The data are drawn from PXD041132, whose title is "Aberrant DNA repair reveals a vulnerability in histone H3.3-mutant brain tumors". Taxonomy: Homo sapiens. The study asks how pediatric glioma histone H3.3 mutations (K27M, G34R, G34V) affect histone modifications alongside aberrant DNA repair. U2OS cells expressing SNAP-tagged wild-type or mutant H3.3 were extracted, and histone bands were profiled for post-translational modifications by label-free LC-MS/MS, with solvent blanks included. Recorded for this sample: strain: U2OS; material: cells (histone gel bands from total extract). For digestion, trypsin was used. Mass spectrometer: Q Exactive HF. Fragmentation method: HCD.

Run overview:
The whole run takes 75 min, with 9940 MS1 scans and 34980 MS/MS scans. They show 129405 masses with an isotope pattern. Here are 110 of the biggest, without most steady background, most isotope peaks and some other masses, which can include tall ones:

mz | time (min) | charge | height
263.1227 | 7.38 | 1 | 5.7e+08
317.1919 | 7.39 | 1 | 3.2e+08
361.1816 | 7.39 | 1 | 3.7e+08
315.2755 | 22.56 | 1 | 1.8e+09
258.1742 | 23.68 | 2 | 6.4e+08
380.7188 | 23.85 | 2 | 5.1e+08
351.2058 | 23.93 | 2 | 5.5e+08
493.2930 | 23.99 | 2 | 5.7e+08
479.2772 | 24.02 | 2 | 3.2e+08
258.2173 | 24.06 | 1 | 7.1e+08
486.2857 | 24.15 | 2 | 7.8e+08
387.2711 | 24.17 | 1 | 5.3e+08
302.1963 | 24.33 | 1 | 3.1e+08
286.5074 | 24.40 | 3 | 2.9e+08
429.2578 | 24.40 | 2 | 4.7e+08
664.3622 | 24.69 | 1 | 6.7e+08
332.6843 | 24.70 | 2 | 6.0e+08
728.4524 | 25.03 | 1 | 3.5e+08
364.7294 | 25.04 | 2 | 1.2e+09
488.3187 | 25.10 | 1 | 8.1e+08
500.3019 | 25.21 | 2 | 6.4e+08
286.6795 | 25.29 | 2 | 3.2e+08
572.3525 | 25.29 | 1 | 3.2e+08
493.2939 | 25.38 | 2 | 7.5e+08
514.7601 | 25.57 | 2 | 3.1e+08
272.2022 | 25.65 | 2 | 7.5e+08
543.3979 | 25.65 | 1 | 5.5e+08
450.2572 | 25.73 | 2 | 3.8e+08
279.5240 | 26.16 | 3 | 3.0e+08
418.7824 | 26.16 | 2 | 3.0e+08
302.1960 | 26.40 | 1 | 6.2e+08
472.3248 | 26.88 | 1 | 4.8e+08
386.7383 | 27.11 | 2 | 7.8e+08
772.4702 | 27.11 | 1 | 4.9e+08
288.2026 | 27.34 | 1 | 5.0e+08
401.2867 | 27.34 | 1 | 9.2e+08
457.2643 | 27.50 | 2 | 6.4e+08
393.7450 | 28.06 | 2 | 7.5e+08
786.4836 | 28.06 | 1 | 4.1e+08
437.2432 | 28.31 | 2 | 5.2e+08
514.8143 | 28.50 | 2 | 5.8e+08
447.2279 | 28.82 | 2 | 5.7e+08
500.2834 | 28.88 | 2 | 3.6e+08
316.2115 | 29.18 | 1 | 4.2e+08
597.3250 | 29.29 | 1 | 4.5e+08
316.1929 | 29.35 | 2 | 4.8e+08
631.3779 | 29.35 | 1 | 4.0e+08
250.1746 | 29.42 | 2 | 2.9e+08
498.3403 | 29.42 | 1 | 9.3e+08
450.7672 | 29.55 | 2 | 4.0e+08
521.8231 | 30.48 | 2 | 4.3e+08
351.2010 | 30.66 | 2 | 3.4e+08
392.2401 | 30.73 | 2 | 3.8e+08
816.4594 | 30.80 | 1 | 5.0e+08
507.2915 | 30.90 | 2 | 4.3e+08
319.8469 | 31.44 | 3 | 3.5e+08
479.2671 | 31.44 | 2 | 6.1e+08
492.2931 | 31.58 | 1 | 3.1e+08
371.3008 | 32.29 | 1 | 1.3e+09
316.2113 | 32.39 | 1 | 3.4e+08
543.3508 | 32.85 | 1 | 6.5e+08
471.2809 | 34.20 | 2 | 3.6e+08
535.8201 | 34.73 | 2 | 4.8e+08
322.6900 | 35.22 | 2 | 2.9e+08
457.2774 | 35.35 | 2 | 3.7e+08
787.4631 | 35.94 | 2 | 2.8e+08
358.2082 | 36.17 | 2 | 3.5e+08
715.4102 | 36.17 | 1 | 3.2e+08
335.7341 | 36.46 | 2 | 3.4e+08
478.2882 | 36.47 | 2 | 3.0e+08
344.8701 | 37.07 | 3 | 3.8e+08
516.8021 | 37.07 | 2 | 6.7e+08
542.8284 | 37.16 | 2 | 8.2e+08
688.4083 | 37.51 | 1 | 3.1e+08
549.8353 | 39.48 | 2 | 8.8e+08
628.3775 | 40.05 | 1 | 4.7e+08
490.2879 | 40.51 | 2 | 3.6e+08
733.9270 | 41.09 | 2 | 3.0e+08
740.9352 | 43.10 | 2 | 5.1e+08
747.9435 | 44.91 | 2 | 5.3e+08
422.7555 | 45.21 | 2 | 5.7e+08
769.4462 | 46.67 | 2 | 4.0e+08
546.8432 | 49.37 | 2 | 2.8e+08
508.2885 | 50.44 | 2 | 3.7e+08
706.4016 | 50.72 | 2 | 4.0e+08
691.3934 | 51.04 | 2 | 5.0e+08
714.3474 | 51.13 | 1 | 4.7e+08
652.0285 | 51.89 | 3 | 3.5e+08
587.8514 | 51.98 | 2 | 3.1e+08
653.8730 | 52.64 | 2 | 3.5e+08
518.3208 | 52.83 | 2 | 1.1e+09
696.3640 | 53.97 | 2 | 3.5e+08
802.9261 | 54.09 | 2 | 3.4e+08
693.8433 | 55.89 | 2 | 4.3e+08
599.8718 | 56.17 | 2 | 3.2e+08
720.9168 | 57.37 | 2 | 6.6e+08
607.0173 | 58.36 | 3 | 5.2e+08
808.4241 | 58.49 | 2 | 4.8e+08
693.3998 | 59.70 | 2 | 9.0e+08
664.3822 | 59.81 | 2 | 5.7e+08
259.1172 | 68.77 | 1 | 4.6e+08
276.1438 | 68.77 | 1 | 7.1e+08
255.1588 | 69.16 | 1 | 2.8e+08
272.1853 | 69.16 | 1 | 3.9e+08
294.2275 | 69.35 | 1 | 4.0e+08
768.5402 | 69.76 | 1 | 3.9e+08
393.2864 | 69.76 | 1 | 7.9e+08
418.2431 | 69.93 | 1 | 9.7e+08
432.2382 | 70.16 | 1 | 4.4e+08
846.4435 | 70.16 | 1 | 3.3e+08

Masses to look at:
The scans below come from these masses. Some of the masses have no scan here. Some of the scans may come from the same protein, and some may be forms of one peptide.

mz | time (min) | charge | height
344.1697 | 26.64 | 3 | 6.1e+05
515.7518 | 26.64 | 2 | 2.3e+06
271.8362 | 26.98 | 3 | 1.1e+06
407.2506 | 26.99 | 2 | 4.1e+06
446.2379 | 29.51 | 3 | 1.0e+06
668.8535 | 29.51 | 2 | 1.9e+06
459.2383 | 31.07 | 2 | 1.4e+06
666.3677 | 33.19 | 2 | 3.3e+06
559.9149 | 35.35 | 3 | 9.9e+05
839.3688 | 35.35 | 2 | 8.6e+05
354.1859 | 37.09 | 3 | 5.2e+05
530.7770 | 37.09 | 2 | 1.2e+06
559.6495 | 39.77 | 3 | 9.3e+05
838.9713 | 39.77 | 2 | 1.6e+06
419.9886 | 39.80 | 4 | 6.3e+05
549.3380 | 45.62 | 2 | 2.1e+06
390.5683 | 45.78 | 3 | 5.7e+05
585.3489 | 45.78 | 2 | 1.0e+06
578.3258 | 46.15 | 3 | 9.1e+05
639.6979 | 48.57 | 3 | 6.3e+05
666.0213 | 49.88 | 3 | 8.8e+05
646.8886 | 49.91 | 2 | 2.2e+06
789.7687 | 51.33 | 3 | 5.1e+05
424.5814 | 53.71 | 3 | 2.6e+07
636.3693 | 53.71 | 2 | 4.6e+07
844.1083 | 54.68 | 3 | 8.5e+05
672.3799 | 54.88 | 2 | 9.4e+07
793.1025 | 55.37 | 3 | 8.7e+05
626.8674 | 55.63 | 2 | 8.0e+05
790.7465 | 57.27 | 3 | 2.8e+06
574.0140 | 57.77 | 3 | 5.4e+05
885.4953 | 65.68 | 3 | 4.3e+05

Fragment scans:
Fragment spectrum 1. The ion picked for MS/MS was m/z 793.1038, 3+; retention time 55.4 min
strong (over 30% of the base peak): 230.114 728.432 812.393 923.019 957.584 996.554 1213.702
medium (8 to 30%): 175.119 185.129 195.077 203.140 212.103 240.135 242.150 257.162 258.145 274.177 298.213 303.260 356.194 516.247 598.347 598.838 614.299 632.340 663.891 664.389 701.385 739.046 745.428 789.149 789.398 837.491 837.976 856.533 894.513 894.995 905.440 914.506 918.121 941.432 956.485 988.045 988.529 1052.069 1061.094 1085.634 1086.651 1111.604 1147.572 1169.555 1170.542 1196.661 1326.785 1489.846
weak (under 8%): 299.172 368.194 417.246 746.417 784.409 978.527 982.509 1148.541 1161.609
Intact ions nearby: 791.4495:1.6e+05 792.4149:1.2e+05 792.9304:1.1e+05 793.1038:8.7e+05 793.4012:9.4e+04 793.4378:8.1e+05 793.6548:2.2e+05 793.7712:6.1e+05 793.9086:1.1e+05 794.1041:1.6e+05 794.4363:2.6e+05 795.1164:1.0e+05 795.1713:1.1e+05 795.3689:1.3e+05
Annotation: y1 = 175.119 | y3 = 417.246 | y6 = 728.432 | y7 = 856.533 | y8 = 957.584 | y9 = 1085.634 | y10 = 1213.702 | y11 = 1326.785 | y11²⁺ = 663.891 | y12 = 1489.846 | y12²⁺ = 745.428 | y13²⁺ = 837.491 | y14²⁺ = 894.513 | y15²⁺ = 923.019 | y16²⁺ = 996.554 | b3 = 258.145 | y10-NH3 = 1196.661 | y10-H2O²⁺ = 598.347 | y10-NH3²⁺ = 598.838 | y15-NH3²⁺ = 914.506 | y16-NH3²⁺ = 988.045 | y17-NH3²⁺ = 1052.069 | b3-H2O = 240.135 | b4-H2O = 368.194 | b5-NH3 = 516.247 | b10-NH3 = 1147.572 | internal TQ-H2O = 212.103 | internal TQ = 230.114 | internal IQ = 242.150 | internal NK[Propionyl] = 299.172 | internal GNK[Propionyl] = 356.194 | y11²⁺+i = 664.389
Peptide candidates:
- GVTQFGNK[Propionyl]YIQQTKPLTLER	90%

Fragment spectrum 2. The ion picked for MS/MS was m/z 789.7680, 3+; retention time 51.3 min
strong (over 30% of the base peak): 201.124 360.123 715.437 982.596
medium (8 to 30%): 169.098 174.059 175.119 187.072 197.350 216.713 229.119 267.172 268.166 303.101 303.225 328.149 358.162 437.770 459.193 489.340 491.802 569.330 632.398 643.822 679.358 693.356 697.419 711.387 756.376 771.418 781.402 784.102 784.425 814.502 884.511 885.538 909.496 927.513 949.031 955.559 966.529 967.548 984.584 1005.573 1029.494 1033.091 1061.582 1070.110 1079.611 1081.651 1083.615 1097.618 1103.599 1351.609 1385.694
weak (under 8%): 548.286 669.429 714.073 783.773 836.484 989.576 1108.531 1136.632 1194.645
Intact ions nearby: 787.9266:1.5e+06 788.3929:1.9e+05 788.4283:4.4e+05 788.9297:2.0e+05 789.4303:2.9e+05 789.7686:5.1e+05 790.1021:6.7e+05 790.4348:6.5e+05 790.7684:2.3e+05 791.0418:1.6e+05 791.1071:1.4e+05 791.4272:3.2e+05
Annotation: y5 = 632.398 | y7²⁺ = 437.770 | y8 = 989.576 | y9 = 1103.599 | y15²⁺ = 884.511 | y16²⁺ = 949.031 | y17²⁺ = 1005.573 | b2 = 229.119 | b3 = 358.162 | b8 = 966.529 | b9 = 1079.611 | b10 = 1136.632 | a2 = 201.124 | prec-H2O³⁺ = 783.773 | prec-NH3³⁺ = 784.102
Peptide candidates:
- DLEIERPILGQNDNKSK[Propionyl]TLK	50%
- DLEIERPILGQNDNK[Propionyl]SKTLK	25%
- DLEIERPILGQNDNKSKTLK[Propionyl]	5%
Same sequence; the site is what is uncertain.

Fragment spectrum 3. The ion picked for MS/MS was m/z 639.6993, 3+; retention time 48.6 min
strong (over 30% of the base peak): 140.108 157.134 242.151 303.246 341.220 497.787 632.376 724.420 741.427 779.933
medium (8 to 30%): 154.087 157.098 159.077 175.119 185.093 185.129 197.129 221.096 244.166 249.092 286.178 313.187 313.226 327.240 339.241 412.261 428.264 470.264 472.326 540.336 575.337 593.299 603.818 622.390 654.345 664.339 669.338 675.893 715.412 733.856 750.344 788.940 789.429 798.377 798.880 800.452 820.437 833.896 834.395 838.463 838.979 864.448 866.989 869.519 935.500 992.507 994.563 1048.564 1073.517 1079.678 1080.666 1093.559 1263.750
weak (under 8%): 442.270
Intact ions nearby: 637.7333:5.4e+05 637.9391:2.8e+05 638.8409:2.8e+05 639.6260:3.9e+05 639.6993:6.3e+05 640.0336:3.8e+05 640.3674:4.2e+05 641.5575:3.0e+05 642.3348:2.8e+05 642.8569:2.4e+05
Annotation: y1 = 175.119 | y3 = 472.326 | y6 = 741.427 | y7 = 869.519 | y9 = 1079.678 | y9²⁺ = 540.336 | y11 = 1263.750 | y11²⁺ = 632.376 | y12²⁺ = 675.893 | y13²⁺ = 724.420 | y14²⁺ = 788.940 | y15²⁺ = 838.463 | y16²⁺ = 866.989 | b2 = 242.151 | b3 = 341.220 | b4 = 470.264 | b6 = 654.345 | b9 = 935.500 | b10 = 1048.564 | b15²⁺ = 779.933 | y10-NH3²⁺ = 575.337 | y13-H2O²⁺ = 715.412 | a1 = 157.134 | a3 = 313.226 | a4 = 442.270 | internal GV = 157.098 | internal PS = 185.093 | internal PIK = 339.241
Peptide candidates:
- K[Propionyl]GVEPSPSPIKPGDIK[Propionyl]R	80%
- [Propionyl]-KGVEPSPSPIKPGDIK[Propionyl]R	10%
Same sequence; the site is what is uncertain.

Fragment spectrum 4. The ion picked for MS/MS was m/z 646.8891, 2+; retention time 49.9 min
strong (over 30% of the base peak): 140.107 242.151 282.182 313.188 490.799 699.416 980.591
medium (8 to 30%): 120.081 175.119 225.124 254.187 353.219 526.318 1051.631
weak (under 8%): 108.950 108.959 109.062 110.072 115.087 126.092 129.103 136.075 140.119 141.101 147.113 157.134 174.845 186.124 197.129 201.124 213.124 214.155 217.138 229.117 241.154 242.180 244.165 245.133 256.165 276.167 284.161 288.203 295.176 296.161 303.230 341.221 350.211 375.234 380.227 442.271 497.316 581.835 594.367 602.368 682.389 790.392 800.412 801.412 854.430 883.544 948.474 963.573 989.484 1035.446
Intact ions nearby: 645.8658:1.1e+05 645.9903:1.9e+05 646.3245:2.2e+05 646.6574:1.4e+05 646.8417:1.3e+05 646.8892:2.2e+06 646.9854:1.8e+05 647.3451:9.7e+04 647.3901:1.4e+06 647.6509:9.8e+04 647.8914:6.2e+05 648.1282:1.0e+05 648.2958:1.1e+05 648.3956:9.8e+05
Annotation: y1 = 175.119 | y2 = 288.203 | y3 = 375.234 | y6 = 602.368 | y7 = 699.416 | y7²⁺ = 350.211 | y8 = 883.544 | y8²⁺ = 442.271 | y9 = 980.591 | y9²⁺ = 490.799 | y10 = 1051.631 | y10²⁺ = 526.318 | b2 = 242.151 | b3 = 313.188 | b5 = 594.367 | y7-NH3 = 682.389 | y9-NH3 = 963.573 | b2-NH3 = 225.124 | b3-H2O = 295.176 | b3-NH3 = 296.161 | a2 = 214.155 | internal LS = 201.124 | internal PK[Propionyl]-CO = 254.187 | internal K[Propionyl]A = 256.165 | internal PK[Propionyl] = 282.182 | internal K[Propionyl]AP = 353.219
Peptide candidates:
- GK[Propionyl]APK[Propionyl]PGGLSLR	90%

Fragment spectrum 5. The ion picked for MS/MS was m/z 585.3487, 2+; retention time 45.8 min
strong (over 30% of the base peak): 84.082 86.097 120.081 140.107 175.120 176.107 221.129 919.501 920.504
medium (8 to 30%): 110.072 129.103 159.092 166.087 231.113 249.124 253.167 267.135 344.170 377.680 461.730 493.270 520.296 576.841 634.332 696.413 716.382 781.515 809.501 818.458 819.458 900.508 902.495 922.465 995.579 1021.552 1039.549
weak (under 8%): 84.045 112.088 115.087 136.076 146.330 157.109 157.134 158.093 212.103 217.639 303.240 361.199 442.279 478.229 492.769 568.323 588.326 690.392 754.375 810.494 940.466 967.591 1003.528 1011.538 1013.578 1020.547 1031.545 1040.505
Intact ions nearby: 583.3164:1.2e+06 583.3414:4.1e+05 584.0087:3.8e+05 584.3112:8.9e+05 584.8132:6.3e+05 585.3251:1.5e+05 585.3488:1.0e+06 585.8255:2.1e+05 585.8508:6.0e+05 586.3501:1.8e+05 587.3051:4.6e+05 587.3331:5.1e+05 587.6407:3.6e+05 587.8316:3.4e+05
Annotation: y1 = 175.120 | y2 = 361.199 | y4 = 588.326 | y5 = 716.382 | y6 = 900.508 | b5 = 696.413 | b6 = 809.501 | b7 = 995.579 | y1-H2O = 157.109 | y1-NH3 = 158.093 | y2-NH3 = 344.170 | y7-NH3²⁺ = 520.296 | b2-NH3 = 253.167 | a7 = 967.591 | prec-NH3²⁺ = 576.841 | imm Q-NH3 = 84.045 | imm L/I = 86.097 | imm R-NH3 = 112.088 | imm W = 159.092
Peptide candidates:
- LRK[Propionyl]QNIWR	90%

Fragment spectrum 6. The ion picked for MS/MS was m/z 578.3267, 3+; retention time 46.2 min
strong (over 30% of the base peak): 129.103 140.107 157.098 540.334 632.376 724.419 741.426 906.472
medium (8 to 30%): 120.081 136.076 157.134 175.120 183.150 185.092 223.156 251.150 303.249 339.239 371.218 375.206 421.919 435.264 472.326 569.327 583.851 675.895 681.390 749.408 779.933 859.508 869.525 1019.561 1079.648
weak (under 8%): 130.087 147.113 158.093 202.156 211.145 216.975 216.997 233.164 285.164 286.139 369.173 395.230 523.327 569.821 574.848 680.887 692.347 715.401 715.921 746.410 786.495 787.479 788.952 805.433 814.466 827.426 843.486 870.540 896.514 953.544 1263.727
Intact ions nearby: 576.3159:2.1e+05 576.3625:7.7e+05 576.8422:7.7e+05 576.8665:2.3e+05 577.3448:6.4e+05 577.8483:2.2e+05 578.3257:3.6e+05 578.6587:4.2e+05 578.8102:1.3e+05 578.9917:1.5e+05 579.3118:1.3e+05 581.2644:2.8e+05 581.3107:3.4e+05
Annotation: y1 = 175.120 | y3 = 472.326 | y6 = 741.426 | y6²⁺ = 371.218 | y7 = 869.525 | y7²⁺ = 435.264 | y9 = 1079.648 | y9²⁺ = 540.334 | y10²⁺ = 583.851 | y11²⁺ = 632.376 | y12²⁺ = 675.895 | y13²⁺ = 724.419 | b2 = 157.098 | b3 = 286.139 | b15²⁺ = 779.933 | y1-NH3 = 158.093 | y10-H2O²⁺ = 574.848 | a2 = 129.103 | internal PI-CO = 183.150 | internal PS = 185.092 | internal PI = 211.145 | internal PIK = 339.239 | internal PSPI = 395.230 | internal PSPIK = 523.327
Peptide candidates:
- GVEPSPSPIKPGDIK[Propionyl]R	80%

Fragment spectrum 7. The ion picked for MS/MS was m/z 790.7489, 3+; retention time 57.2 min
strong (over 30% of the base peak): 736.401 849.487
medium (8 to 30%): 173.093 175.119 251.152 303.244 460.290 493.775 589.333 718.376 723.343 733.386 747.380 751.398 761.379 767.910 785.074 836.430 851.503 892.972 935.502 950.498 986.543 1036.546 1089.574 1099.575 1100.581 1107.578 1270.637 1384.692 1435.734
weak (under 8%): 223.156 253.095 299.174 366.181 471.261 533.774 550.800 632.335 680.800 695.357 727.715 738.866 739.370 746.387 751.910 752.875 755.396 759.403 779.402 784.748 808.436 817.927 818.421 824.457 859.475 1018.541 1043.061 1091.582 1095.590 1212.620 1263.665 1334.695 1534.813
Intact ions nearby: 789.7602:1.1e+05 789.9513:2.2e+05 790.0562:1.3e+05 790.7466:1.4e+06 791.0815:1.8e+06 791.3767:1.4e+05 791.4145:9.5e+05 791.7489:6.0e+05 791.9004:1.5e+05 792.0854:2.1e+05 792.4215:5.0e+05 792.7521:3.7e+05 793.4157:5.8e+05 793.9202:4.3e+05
Annotation: y1 = 175.119 | y3 = 460.290 | y4 = 589.333 | y5 = 736.401 | y6 = 849.487 | y7 = 986.543 | y7²⁺ = 493.775 | y8 = 1100.581 | y8²⁺ = 550.800 | y9 = 1263.665 | y9²⁺ = 632.335 | y10 = 1334.695 | y11 = 1435.734 | y11²⁺ = 718.376 | y12 = 1534.813 | y12²⁺ = 767.910 | y13²⁺ = 824.457 | y14²⁺ = 892.972 | y15²⁺ = 950.498 | y17²⁺ = 1099.575 | y17³⁺ = 733.386 | b2 = 173.093 | b4 = 471.261 | b6 = 723.343 | b7 = 836.430 | b8 = 935.502 | b9 = 1036.546 | b10 = 1107.578 | b11 = 1270.637 | b12 = 1384.692 | b13²⁺ = 761.379 | b14²⁺ = 817.927 | y12-NH3²⁺ = 759.403 | b7-H2O = 818.421 | b9-H2O = 1018.541 | b10-H2O = 1089.574 | b13-NH3²⁺ = 752.875 | a7 = 808.436 | prec-H2O³⁺ = 784.748 | prec-NH3³⁺ = 785.074 | internal HL-CO = 223.156 | internal HL = 251.152 | internal DH = 253.095 | internal NK[Propionyl] = 299.174 | internal DHL = 366.181
Peptide candidates:
- TANK[Propionyl]DHLVTAYNHLFETK[Propionyl]R	90%

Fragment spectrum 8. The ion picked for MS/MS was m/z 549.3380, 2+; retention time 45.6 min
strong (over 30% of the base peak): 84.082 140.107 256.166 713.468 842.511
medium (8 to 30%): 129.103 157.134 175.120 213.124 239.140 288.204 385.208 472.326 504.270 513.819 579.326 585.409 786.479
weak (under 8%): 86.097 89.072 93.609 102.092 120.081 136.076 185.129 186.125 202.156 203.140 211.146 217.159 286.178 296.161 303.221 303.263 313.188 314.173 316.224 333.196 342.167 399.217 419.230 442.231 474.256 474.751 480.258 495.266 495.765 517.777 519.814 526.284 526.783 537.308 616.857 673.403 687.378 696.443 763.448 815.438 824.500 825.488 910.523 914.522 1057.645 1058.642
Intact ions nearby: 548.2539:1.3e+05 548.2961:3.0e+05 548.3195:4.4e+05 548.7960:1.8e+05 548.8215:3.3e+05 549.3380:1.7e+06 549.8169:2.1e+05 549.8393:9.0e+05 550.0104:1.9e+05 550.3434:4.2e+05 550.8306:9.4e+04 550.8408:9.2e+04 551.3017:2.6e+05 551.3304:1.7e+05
Annotation: y1 = 175.120 | y2 = 288.204 | y3 = 472.326 | y4 = 585.409 | y5 = 713.468 | y6 = 842.511 | y7²⁺ = 513.819 | b2 = 256.166 | b3 = 385.208 | y5-NH3 = 696.443 | y6-H2O = 824.500 | y6-NH3 = 825.488 | b2-NH3 = 239.140 | internal K[Propionyl]E-CO = 286.178 | internal K[Propionyl]E-H2O = 296.161 | internal K[Propionyl]E = 314.173 | internal K[Propionyl]EQ = 442.231 | imm L/I = 86.097
Peptide candidates:
- AK[Propionyl]EQLK[Propionyl]IR	90%

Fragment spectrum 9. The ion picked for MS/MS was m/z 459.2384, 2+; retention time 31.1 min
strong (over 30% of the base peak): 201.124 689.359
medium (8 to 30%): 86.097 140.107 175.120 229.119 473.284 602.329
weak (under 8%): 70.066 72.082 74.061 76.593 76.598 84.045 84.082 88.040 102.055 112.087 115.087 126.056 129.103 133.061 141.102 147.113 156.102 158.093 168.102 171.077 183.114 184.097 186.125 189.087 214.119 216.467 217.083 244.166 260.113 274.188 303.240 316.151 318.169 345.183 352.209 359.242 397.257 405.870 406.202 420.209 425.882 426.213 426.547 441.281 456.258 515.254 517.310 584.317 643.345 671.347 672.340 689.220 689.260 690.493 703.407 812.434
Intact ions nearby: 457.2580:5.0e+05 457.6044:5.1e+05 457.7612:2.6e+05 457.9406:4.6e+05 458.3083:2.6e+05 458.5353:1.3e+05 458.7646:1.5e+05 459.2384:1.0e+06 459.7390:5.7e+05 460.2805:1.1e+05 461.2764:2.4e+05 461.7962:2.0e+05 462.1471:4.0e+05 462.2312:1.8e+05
Annotation: y1 = 175.120 | y2 = 359.242 | y3 = 473.284 | y4 = 602.329 | y5 = 689.359 | y5²⁺ = 345.183 | b2 = 229.119 | b3 = 316.151 | y1-NH3 = 158.093 | y3-NH3 = 456.258 | y4-H2O = 584.317 | y5-H2O = 671.347 | a1 = 88.040 | a2 = 201.124 | internal SE-CO = 189.087 | internal SE = 217.083 | imm E-H2O = 84.045 | imm L/I = 86.097 | imm E = 102.055 | imm R-NH3 = 112.087
Peptide candidates:
- DISENK[Propionyl]R	90%

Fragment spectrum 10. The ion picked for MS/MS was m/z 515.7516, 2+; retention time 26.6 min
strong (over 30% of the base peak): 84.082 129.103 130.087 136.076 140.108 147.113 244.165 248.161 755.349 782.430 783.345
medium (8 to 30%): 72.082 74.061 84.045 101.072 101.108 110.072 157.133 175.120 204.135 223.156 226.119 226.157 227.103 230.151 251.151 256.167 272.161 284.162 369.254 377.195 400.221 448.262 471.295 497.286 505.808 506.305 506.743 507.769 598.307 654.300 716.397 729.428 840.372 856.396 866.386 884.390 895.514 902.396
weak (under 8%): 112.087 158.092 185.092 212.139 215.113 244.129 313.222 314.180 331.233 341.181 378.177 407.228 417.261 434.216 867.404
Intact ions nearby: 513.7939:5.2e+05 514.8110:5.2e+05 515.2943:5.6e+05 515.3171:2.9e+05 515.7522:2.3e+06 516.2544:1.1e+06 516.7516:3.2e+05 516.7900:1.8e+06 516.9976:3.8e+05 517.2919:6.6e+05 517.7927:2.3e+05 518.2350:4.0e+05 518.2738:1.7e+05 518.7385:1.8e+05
Annotation: y1 = 147.113 | y2 = 248.161 | y8²⁺ = 434.216 | b3 = 377.195 | b6 = 654.300 | b7 = 783.345 | b8 = 884.390 | y1-H2O = 129.103 | y1-NH3 = 130.087 | y2-H2O = 230.151 | b8-H2O = 866.386 | a7 = 755.349 | a8 = 856.396 | prec-H2O²⁺ = 506.743 | imm T = 74.061 | imm E-H2O = 84.045 | imm K-NH3 = 84.082 | imm K = 101.108 | imm R-NH3 = 112.087 | imm Y = 136.076
Peptide candidates:
- YGRYGGETK	99%

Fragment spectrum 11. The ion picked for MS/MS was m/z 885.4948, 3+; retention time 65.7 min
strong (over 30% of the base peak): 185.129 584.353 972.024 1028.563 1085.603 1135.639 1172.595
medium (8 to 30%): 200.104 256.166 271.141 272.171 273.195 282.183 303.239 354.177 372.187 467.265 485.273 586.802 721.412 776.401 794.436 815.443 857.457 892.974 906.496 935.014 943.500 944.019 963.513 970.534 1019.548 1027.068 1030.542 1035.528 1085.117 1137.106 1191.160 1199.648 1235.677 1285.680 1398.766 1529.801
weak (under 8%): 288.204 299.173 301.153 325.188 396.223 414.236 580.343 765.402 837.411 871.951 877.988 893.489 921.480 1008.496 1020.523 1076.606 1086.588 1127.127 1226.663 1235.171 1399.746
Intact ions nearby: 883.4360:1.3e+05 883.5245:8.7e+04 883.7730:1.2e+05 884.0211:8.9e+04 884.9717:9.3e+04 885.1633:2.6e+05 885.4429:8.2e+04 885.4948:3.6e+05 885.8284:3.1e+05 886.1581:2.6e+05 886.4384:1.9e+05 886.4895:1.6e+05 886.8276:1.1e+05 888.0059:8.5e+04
Annotation: y2 = 288.204 | y5 = 584.353 | y6 = 721.412 | y8 = 906.496 | y9 = 1035.528 | y10 = 1172.595 | y10²⁺ = 586.802 | y11 = 1285.680 | y12 = 1398.766 | y13 = 1529.801 | y13²⁺ = 765.402 | y14²⁺ = 857.457 | y15²⁺ = 892.974 | y16²⁺ = 943.500 | y17²⁺ = 972.024 | y18²⁺ = 1028.563 | y19²⁺ = 1085.117 | y20²⁺ = 1135.639 | y21²⁺ = 1199.648 | y22²⁺ = 1235.171 | b2 = 185.129 | b3 = 256.166 | b5 = 485.273 | y17-NH3²⁺ = 963.513 | y18-H2O²⁺ = 1019.548 | y19-NH3²⁺ = 1076.606 | y20-NH3²⁺ = 1127.127 | y21-NH3²⁺ = 1191.160 | y22-NH3²⁺ = 1226.663 | b5-H2O = 467.265 | b6-H2O = 580.343 | b19-NH3²⁺ = 1027.068 | internal AQ = 200.104 | internal AAQ = 271.141 | internal AQT = 301.153 | internal AAQT = 372.187 | internal AQTL = 414.236 | y22²⁺+i = 1235.677
Peptide candidates:
- IAAQTLLGTAK[Propionyl]MLLHEGQHPAQLR as its M+1 isotope	90%

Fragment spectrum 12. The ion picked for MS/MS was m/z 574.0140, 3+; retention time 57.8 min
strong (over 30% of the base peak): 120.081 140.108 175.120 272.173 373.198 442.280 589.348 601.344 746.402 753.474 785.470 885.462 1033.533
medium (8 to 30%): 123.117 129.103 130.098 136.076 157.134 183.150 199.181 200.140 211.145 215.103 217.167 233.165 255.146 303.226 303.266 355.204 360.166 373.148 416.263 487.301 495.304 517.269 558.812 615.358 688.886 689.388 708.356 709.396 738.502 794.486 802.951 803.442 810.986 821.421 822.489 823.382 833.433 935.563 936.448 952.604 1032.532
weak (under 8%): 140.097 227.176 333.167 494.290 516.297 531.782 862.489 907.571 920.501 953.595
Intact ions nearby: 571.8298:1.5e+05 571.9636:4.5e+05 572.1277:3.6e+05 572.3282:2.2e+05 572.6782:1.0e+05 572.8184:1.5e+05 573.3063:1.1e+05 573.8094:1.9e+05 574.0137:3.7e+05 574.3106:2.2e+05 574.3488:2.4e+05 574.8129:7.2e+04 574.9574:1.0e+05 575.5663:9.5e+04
Annotation: y1 = 175.120 | y3 = 416.263 | y4 = 487.301 | y5 = 601.344 | y6 = 785.470 | y12²⁺ = 753.474 | y13²⁺ = 810.986 | b2 = 215.103 | b6 = 709.396 | b6²⁺ = 355.204 | b7 = 822.489 | b8 = 935.563 | a8 = 907.571 | internal IRPQ = 495.304
Peptide candidates:
- VDIRPQLLK[Propionyl]NALQR	90%

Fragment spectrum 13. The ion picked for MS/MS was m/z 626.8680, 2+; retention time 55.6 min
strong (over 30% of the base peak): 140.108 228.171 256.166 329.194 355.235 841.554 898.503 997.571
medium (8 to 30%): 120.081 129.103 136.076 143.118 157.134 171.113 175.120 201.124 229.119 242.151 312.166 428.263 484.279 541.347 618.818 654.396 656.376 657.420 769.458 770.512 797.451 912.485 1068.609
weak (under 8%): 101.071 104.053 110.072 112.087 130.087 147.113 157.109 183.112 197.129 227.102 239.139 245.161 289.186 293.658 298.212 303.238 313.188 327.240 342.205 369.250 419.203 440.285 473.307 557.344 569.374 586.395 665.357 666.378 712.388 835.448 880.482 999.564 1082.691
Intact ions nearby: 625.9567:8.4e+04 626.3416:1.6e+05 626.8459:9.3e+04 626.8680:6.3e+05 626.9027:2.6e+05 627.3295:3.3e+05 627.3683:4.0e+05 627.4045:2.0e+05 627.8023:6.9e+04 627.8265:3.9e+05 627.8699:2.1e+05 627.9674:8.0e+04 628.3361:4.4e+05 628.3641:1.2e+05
Annotation: y1 = 175.120 | y3 = 329.194 | y4 = 428.263 | y5 = 541.347 | y6 = 656.376 | y7 = 769.458 | y8 = 898.503 | y9 = 997.571 | y10 = 1068.609 | b2 = 256.166 | b3 = 355.235 | b4 = 484.279 | b6 = 712.388 | y1-H2O = 157.109 | y3-NH3 = 312.166 | b2-NH3 = 239.139 | a1 = 157.134 | a2 = 228.171 | a3 = 327.240 | internal AV-CO = 143.118 | internal AV = 171.113 | internal VP = 197.129 | internal VE-CO = 201.124 | internal VE = 229.119 | internal VEL = 342.205 | imm R-NH3 = 112.087
Peptide candidates:
- K[Propionyl]AVELDLVPGR	90%

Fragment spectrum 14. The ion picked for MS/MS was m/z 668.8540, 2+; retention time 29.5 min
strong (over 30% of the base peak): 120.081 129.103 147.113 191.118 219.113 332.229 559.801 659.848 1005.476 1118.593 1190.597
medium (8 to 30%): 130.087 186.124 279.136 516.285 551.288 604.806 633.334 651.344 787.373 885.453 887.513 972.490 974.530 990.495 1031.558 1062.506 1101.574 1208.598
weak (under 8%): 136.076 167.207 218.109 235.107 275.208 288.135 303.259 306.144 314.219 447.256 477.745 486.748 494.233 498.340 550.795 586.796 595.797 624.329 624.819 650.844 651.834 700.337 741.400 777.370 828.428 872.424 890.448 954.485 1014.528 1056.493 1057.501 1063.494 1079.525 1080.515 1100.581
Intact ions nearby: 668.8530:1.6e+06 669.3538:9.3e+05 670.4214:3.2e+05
Annotation: y1 = 147.113 | y2 = 275.208 | y3 = 332.229 | y4 = 447.256 | y8 = 887.513 | y9 = 974.530 | y10 = 1031.558 | y10²⁺ = 516.285 | y11 = 1118.593 | y11²⁺ = 559.801 | y12²⁺ = 633.334 | b2 = 219.113 | b3 = 306.144 | b8 = 777.370 | b9 = 890.448 | b10 = 1005.476 | b11 = 1062.506 | b12 = 1190.597 | b12²⁺ = 595.797 | y1-H2O = 129.103 | y1-NH3 = 130.087 | y3-H2O = 314.219 | y10-NH3 = 1014.528 | y11-H2O = 1100.581 | y11-NH3 = 1101.574 | y11-H2O²⁺ = 550.795 | y11-NH3²⁺ = 551.288 | y12-H2O²⁺ = 624.329 | y12-NH3²⁺ = 624.819 | b3-H2O = 288.135 | b10-H2O²⁺ = 494.233 | b12-H2O²⁺ = 586.796 | a2 = 191.118 | prec-H2O²⁺ = 659.848 | internal GK = 186.124 | internal FS = 235.107 | imm F = 120.081
Peptide candidates:
- AFSGSGNRLDGKK	99%

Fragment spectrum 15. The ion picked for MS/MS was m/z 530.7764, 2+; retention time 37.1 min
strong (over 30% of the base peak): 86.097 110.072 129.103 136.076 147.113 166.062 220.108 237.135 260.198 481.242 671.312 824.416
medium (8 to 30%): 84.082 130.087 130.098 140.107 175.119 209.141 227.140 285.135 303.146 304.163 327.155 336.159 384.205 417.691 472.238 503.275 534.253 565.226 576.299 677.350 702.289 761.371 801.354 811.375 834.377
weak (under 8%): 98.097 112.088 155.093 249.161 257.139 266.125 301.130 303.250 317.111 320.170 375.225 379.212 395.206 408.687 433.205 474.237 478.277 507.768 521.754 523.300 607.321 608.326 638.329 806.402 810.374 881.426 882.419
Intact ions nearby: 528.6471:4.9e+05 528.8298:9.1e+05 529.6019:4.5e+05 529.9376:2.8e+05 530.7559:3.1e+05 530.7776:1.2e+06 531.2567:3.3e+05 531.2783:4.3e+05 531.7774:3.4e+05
Annotation: y1 = 147.113 | y2 = 260.198 | y3 = 375.225 | y5 = 576.299 | y6 = 677.350 | y7 = 824.416 | y8²⁺ = 481.242 | b2 = 237.135 | b3 = 384.205 | b7 = 801.354 | y1-H2O = 129.103 | y1-NH3 = 130.087 | y4-NH3 = 472.238 | y7-H2O = 806.402 | a2 = 209.141 | internal HF-CO = 257.139 | internal HF = 285.135 | internal SND = 317.111 | internal FTS = 336.159 | imm K-NH3 = 84.082 | imm L/I = 86.097 | imm H = 110.072
Peptide candidates:
- VHFTSNDLK	99%

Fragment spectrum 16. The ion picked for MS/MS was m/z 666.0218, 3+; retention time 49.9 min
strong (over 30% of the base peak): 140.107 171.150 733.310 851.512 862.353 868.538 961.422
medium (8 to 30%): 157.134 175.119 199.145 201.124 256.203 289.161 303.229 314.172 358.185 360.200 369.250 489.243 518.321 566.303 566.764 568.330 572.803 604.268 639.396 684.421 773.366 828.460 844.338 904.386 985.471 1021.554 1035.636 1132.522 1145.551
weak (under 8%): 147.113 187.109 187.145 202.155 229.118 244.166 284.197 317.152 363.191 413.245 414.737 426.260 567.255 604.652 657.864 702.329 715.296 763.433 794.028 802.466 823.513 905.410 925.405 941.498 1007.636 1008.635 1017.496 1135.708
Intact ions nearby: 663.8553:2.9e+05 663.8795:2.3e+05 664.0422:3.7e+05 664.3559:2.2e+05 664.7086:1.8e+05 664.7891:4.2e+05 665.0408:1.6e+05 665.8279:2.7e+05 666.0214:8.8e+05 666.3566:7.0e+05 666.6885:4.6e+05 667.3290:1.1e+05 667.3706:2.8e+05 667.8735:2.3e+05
Annotation: y1 = 175.119 | y3 = 289.161 | y4 = 360.200 | y5 = 489.243 | y6 = 604.268 | y7 = 733.310 | y8 = 862.353 | y9 = 961.422 | y10 = 1145.551 | y16²⁺ = 941.498 | b3 = 358.185 | b5 = 568.330 | b7 = 851.512 | b7²⁺ = 426.260 | b8 = 1035.636 | b8²⁺ = 518.321 | y7-H2O = 715.296 | y8-H2O = 844.338 | a7 = 823.513 | a8 = 1007.636 | internal VE-CO = 201.124 | internal VE = 229.118 | internal VK[Propionyl]-CO = 256.203 | internal VK[Propionyl] = 284.197 | internal K[Propionyl]K[Propionyl] = 369.250 | a8+i = 1008.635
Peptide candidates:
- NSRPLVK[Propionyl]K[Propionyl]VEEDEAGGR	90%

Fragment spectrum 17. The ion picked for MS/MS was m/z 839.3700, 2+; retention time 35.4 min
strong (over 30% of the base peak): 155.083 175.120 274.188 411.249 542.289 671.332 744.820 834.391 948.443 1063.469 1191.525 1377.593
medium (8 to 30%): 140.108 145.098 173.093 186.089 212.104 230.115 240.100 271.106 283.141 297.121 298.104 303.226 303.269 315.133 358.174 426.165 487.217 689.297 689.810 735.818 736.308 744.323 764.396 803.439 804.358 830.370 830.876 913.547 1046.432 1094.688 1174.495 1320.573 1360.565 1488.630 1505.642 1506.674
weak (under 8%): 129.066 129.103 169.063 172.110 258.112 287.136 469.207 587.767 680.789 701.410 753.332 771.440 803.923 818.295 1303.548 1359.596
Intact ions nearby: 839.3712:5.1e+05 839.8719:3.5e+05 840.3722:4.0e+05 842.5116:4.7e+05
Annotation: y1 = 175.120 | y2 = 274.188 | y3 = 411.249 | y4 = 542.289 | y5 = 671.332 | y6 = 834.391 | y7 = 948.443 | y8 = 1063.469 | y9 = 1191.525 | y10 = 1320.573 | y11 = 1377.593 | y11²⁺ = 689.297 | y12 = 1505.642 | y12²⁺ = 753.332 | b2 = 173.093 | b4 = 358.174 | b5 = 487.217 | y8-NH3 = 1046.432 | y9-NH3 = 1174.495 | y10-NH3 = 1303.548 | y11-H2O = 1359.596 | y11-NH3 = 1360.565 | y11-NH3²⁺ = 680.789 | y12-NH3 = 1488.630 | y12-H2O²⁺ = 744.323 | y12-NH3²⁺ = 744.820 | b2-H2O = 155.083 | b3-H2O = 283.141 | b5-H2O = 469.207 | a2 = 145.098 | prec-H2O²⁺ = 830.370 | internal QG = 186.089 | internal TQ-H2O = 212.104 | internal TQ = 230.115 | internal EQ-H2O = 240.100 | internal EQ = 258.112 | internal TQG = 287.136 | internal QGE-H2O = 297.121 | internal QGE = 315.133
Peptide candidates:
- ATQGEQDNYEMHVR	99%

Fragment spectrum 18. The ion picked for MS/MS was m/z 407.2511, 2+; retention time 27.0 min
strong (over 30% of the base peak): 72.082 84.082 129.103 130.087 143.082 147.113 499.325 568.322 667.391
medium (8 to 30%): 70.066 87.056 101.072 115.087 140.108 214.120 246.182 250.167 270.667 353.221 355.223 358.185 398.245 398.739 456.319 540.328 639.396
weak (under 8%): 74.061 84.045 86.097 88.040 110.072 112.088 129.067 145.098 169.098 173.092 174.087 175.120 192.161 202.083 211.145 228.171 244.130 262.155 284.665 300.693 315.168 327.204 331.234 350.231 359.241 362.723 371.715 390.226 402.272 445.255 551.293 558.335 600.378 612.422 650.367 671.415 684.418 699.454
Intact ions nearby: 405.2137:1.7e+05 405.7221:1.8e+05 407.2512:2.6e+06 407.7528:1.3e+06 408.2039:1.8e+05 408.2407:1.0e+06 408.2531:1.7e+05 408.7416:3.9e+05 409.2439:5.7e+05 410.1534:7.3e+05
Annotation: y1 = 147.113 | y2 = 246.182 | y4 = 456.319 | y5 = 612.422 | y6 = 699.454 | y6²⁺ = 350.231 | b2 = 202.083 | b3 = 358.185 | b5 = 568.322 | b5²⁺ = 284.665 | b6 = 667.391 | y1-H2O = 129.103 | y1-NH3 = 130.087 | y2-H2O = 228.171 | b5-NH3 = 551.293 | b6-NH3 = 650.367 | a1 = 87.056 | a2 = 174.087 | a5 = 540.328 | a6 = 639.396 | prec-H2O²⁺ = 398.245 | prec-NH3²⁺ = 398.739 | internal PL = 211.145 | imm P = 70.066 | imm V = 72.082 | imm K-NH3 = 84.082 | imm L/I = 86.097 | imm R-NH3 = 112.088
Peptide candidates:
- NSRPLVK	95%

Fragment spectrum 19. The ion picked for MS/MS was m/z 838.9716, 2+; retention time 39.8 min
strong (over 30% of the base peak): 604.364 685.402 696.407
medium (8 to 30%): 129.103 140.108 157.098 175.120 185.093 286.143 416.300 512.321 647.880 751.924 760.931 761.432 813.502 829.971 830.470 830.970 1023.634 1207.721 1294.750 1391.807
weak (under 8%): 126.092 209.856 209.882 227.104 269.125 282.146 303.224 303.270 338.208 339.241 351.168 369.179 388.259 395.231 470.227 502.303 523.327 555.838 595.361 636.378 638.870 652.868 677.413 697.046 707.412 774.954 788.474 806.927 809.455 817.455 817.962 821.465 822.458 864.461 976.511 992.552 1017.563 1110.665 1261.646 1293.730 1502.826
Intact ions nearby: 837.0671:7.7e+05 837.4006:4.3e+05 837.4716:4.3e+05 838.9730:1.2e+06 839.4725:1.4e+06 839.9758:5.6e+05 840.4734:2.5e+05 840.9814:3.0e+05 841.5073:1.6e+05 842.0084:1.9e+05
Annotation: y1 = 175.120 | y3 = 416.300 | y6 = 685.402 | y7 = 813.502 | y9 = 1023.634 | y9²⁺ = 512.321 | y10 = 1110.665 | y10²⁺ = 555.838 | y11 = 1207.721 | y11²⁺ = 604.364 | y12 = 1294.750 | y12²⁺ = 647.880 | y13 = 1391.807 | y13²⁺ = 696.407 | y14²⁺ = 760.931 | b2 = 157.098 | b3 = 286.143 | b5 = 470.227 | b10 = 992.552 | b13 = 1261.646 | b15 = 1502.826 | b15²⁺ = 751.924 | y11-H2O²⁺ = 595.361 | y12-H2O²⁺ = 638.870 | a2 = 129.103 | prec-H2O²⁺ = 829.971 | internal PS = 185.093 | internal EP = 227.104 | internal PSP = 282.146 | internal PIK = 339.241 | internal PSPS = 369.179 | internal PSPI = 395.231 | internal PSPIK = 523.327 | y14²⁺+i = 761.432 | prec-H2O²⁺+i = 830.470 | prec-H2O²⁺+2i = 830.970
Peptide candidates:
- GVEPSPSPIKPGDIKR	99%

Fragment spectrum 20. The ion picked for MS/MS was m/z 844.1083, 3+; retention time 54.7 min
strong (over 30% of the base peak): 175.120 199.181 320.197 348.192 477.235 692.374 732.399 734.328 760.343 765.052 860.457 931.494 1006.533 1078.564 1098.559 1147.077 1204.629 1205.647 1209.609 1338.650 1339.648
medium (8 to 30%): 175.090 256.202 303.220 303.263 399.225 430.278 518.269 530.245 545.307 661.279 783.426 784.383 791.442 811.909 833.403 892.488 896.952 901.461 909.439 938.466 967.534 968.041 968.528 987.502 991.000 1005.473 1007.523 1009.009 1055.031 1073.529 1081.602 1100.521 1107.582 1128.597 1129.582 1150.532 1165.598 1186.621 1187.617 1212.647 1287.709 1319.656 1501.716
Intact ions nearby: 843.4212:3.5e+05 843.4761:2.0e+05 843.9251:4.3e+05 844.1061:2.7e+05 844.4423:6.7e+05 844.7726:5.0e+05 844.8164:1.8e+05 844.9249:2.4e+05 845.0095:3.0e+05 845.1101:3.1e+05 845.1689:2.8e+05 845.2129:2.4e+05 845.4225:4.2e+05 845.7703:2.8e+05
Annotation: y1 = 175.120 | y3 = 430.278 | y4 = 545.307 | y5 = 692.374 | y6 = 791.442 | y7 = 892.488 | y8 = 1006.533 | y9 = 1107.582 | y10 = 1204.629 | b4 = 399.225 | b11 = 1081.602 | b12 = 1212.647 | y10-H2O = 1186.621 | y10-NH3 = 1187.617 | a2 = 199.181 | a3 = 256.202 | internal TVF = 348.192
Peptide candidates:
- LIGDAAKNQVAMNPTNTVFDAK[Propionyl]R	90%

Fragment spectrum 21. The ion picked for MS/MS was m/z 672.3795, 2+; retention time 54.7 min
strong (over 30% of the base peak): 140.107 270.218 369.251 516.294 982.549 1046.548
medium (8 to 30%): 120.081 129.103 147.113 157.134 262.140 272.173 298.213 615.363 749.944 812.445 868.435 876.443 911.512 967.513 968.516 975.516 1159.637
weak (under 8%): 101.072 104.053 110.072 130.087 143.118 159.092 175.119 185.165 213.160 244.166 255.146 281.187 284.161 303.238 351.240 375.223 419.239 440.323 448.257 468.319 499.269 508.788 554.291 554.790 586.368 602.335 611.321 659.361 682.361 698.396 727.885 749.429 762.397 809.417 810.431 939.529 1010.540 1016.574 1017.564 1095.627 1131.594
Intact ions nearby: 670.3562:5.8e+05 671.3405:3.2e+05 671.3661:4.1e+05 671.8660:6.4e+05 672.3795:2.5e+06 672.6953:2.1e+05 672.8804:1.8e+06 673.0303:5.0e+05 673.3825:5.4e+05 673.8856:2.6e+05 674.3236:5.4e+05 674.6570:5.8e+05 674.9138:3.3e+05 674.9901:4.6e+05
Annotation: y1 = 175.119 | y2 = 272.173 | y3 = 419.239 | y4 = 516.294 | y5 = 615.363 | y6 = 762.397 | y7 = 876.443 | y8 = 975.516 | y9 = 1046.548 | y10 = 1159.637 | b2 = 298.213 | b3 = 369.251 | b4 = 468.319 | y2-NH3 = 255.146 | y4-NH3 = 499.269 | y6-CH4SO = 698.396 | y7-CH4SO = 812.445 | y8-CH4SO = 911.512 | y9-CH4SO = 982.549 | y10-CH4SO = 1095.627 | b2-NH3 = 281.187 | b3-H2O = 351.240 | a1 = 157.134 | a2 = 270.218 | a4 = 440.323 | imm M = 104.053 | imm F = 120.081
Peptide candidates:
- K[Propionyl]LAVNM[Oxidation]VPFPR	85%
- [Propionyl]-KLAVNM[Oxidation]VPFPR	5%
Same sequence; the site is what is uncertain.

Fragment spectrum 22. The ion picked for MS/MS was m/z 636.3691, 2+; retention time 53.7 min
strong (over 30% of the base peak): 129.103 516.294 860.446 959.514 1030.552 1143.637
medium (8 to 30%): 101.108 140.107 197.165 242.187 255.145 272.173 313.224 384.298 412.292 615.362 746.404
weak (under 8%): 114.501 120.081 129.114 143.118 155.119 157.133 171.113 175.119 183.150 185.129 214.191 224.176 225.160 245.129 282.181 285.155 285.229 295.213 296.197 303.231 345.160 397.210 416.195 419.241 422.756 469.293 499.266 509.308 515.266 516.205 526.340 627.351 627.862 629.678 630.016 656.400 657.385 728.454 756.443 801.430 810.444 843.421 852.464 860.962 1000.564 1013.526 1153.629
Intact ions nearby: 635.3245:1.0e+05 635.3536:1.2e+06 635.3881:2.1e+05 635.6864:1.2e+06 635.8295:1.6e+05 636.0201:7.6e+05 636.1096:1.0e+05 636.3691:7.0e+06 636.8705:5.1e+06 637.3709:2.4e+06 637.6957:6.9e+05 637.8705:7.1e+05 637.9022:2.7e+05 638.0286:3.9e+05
Relative to scan 21, this peptide measures about 72.02 Da lighter. Shared peaks include scan 21's y1, y2, y3, y4 and y5.
Annotation: y1 = 175.119 | y2 = 272.173 | y3 = 419.241 | y4 = 516.294 | y5 = 615.362 | y6 = 746.404 | y7 = 860.446 | y8 = 959.514 | y9 = 1030.552 | y10 = 1143.637 | b2 = 242.187 | b3 = 313.224 | b4 = 412.292 | b5 = 526.340 | b7 = 756.443 | b9 = 1000.564 | y2-NH3 = 255.145 | y4-NH3 = 499.266 | y7-NH3 = 843.421 | y9-NH3 = 1013.526 | b2-H2O = 224.176 | b2-NH3 = 225.160 | b3-H2O = 295.213 | b3-NH3 = 296.197 | b5-NH3 = 509.308 | a1 = 101.108 | a2 = 214.191 | a3 = 285.229 | a4 = 384.298 | a7 = 728.454 | prec-NH3²⁺ = 627.862 | internal AV-CO = 143.118 | internal LA-CO = 157.133 | internal AV = 171.113 | internal LA = 185.129 | internal PF = 245.129 | internal AVN = 285.155 | internal VNM = 345.160 | internal AVNM = 416.195 | imm F = 120.081 | imm R = 129.114
Peptide candidates:
- KLAVNMVPFPR	99%

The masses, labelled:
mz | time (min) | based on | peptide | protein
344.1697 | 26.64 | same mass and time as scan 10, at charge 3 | YGRYGGETK | SRSF7
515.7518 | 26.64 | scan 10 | YGRYGGETK | SRSF7
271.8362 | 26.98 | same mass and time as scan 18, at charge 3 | NSRPLVK | UFD1
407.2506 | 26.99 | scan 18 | NSRPLVK | UFD1
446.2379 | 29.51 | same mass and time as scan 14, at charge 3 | AFSGSGNRLDGKK | UFD1
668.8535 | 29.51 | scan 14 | AFSGSGNRLDGKK | UFD1
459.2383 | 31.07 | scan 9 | DISENK[Propionyl]R | HSPA8 (or a close relative)
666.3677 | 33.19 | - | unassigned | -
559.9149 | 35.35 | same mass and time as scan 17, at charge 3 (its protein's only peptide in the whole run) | ATQGEQDNYEMHVR | MED22 (rests on one peptide)
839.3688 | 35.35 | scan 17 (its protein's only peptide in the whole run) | ATQGEQDNYEMHVR | MED22 (rests on one peptide)
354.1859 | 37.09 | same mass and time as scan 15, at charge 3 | VHFTSNDLK | CXADR
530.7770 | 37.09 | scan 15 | VHFTSNDLK | CXADR
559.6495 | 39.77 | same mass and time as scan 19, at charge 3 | GVEPSPSPIKPGDIKR | UFD1
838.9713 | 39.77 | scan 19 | GVEPSPSPIKPGDIKR | UFD1
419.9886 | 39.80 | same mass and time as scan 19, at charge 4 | GVEPSPSPIKPGDIKR | UFD1
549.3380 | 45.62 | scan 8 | AK[Propionyl]EQLK[Propionyl]IR | FUNDC2
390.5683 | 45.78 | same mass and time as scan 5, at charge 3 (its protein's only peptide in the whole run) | LRK[Propionyl]QNIWR | MRPL54 (rests on one peptide)
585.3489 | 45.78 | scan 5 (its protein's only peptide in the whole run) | LRK[Propionyl]QNIWR | MRPL54 (rests on one peptide)
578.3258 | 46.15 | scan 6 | GVEPSPSPIKPGDIK[Propionyl]R (uncertain) | UFD1, if the peptide is right
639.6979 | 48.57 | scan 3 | K[Propionyl]GVEPSPSPIKPGDIK[Propionyl]R (site uncertain) | UFD1
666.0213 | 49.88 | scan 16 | NSRPLVK[Propionyl]K[Propionyl]VEEDEAGGR | UFD1
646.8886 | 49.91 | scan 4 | GK[Propionyl]APK[Propionyl]PGGLSLR | CHST14
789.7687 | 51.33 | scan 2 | DLEIERPILGQNDNKSK[Propionyl]TLK (uncertain) | NDRG3, if the peptide is right
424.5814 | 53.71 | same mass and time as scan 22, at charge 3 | KLAVNMVPFPR | TUBB (or a close relative)
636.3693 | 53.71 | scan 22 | KLAVNMVPFPR | TUBB (or a close relative)
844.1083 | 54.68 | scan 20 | LIGDAAKNQVAMNPTNTVFDAK[Propionyl]R | HSPA8
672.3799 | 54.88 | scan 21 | K[Propionyl]LAVNM[Oxidation]VPFPR (site uncertain) | TUBB (or a close relative)
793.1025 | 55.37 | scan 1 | GVTQFGNK[Propionyl]YIQQTKPLTLER | NUDT21
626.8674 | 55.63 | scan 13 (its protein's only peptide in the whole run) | K[Propionyl]AVELDLVPGR | GTF2B (rests on one peptide)
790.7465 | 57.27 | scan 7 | TANK[Propionyl]DHLVTAYNHLFETK[Propionyl]R | FKBP3
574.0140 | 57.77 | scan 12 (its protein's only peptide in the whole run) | VDIRPQLLK[Propionyl]NALQR | HP1BP3 (rests on one peptide)
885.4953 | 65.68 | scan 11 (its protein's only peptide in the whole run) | IAAQTLLGTAK[Propionyl]MLLHEGQHPAQLR as its M+1 isotope | PYCR3 (rests on one peptide)

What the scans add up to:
- Scans 3, 14, 16, 18 and 19: 5 peptides of Ubiquitin recognition factor in ER-associated degradation protein 1 (UFD1, Q92890). These scans cover residues 227-256 and 273-289 of its 307 residues. Scan 6 may belong here too.
- Scans 9 and 20: 2 peptides of Heat shock cognate 71 kDa protein (HSPA8, P11142). These scans cover residues 50-72 and 252-258 of its 646 residues. 1 of the peptides could also come from a close relative.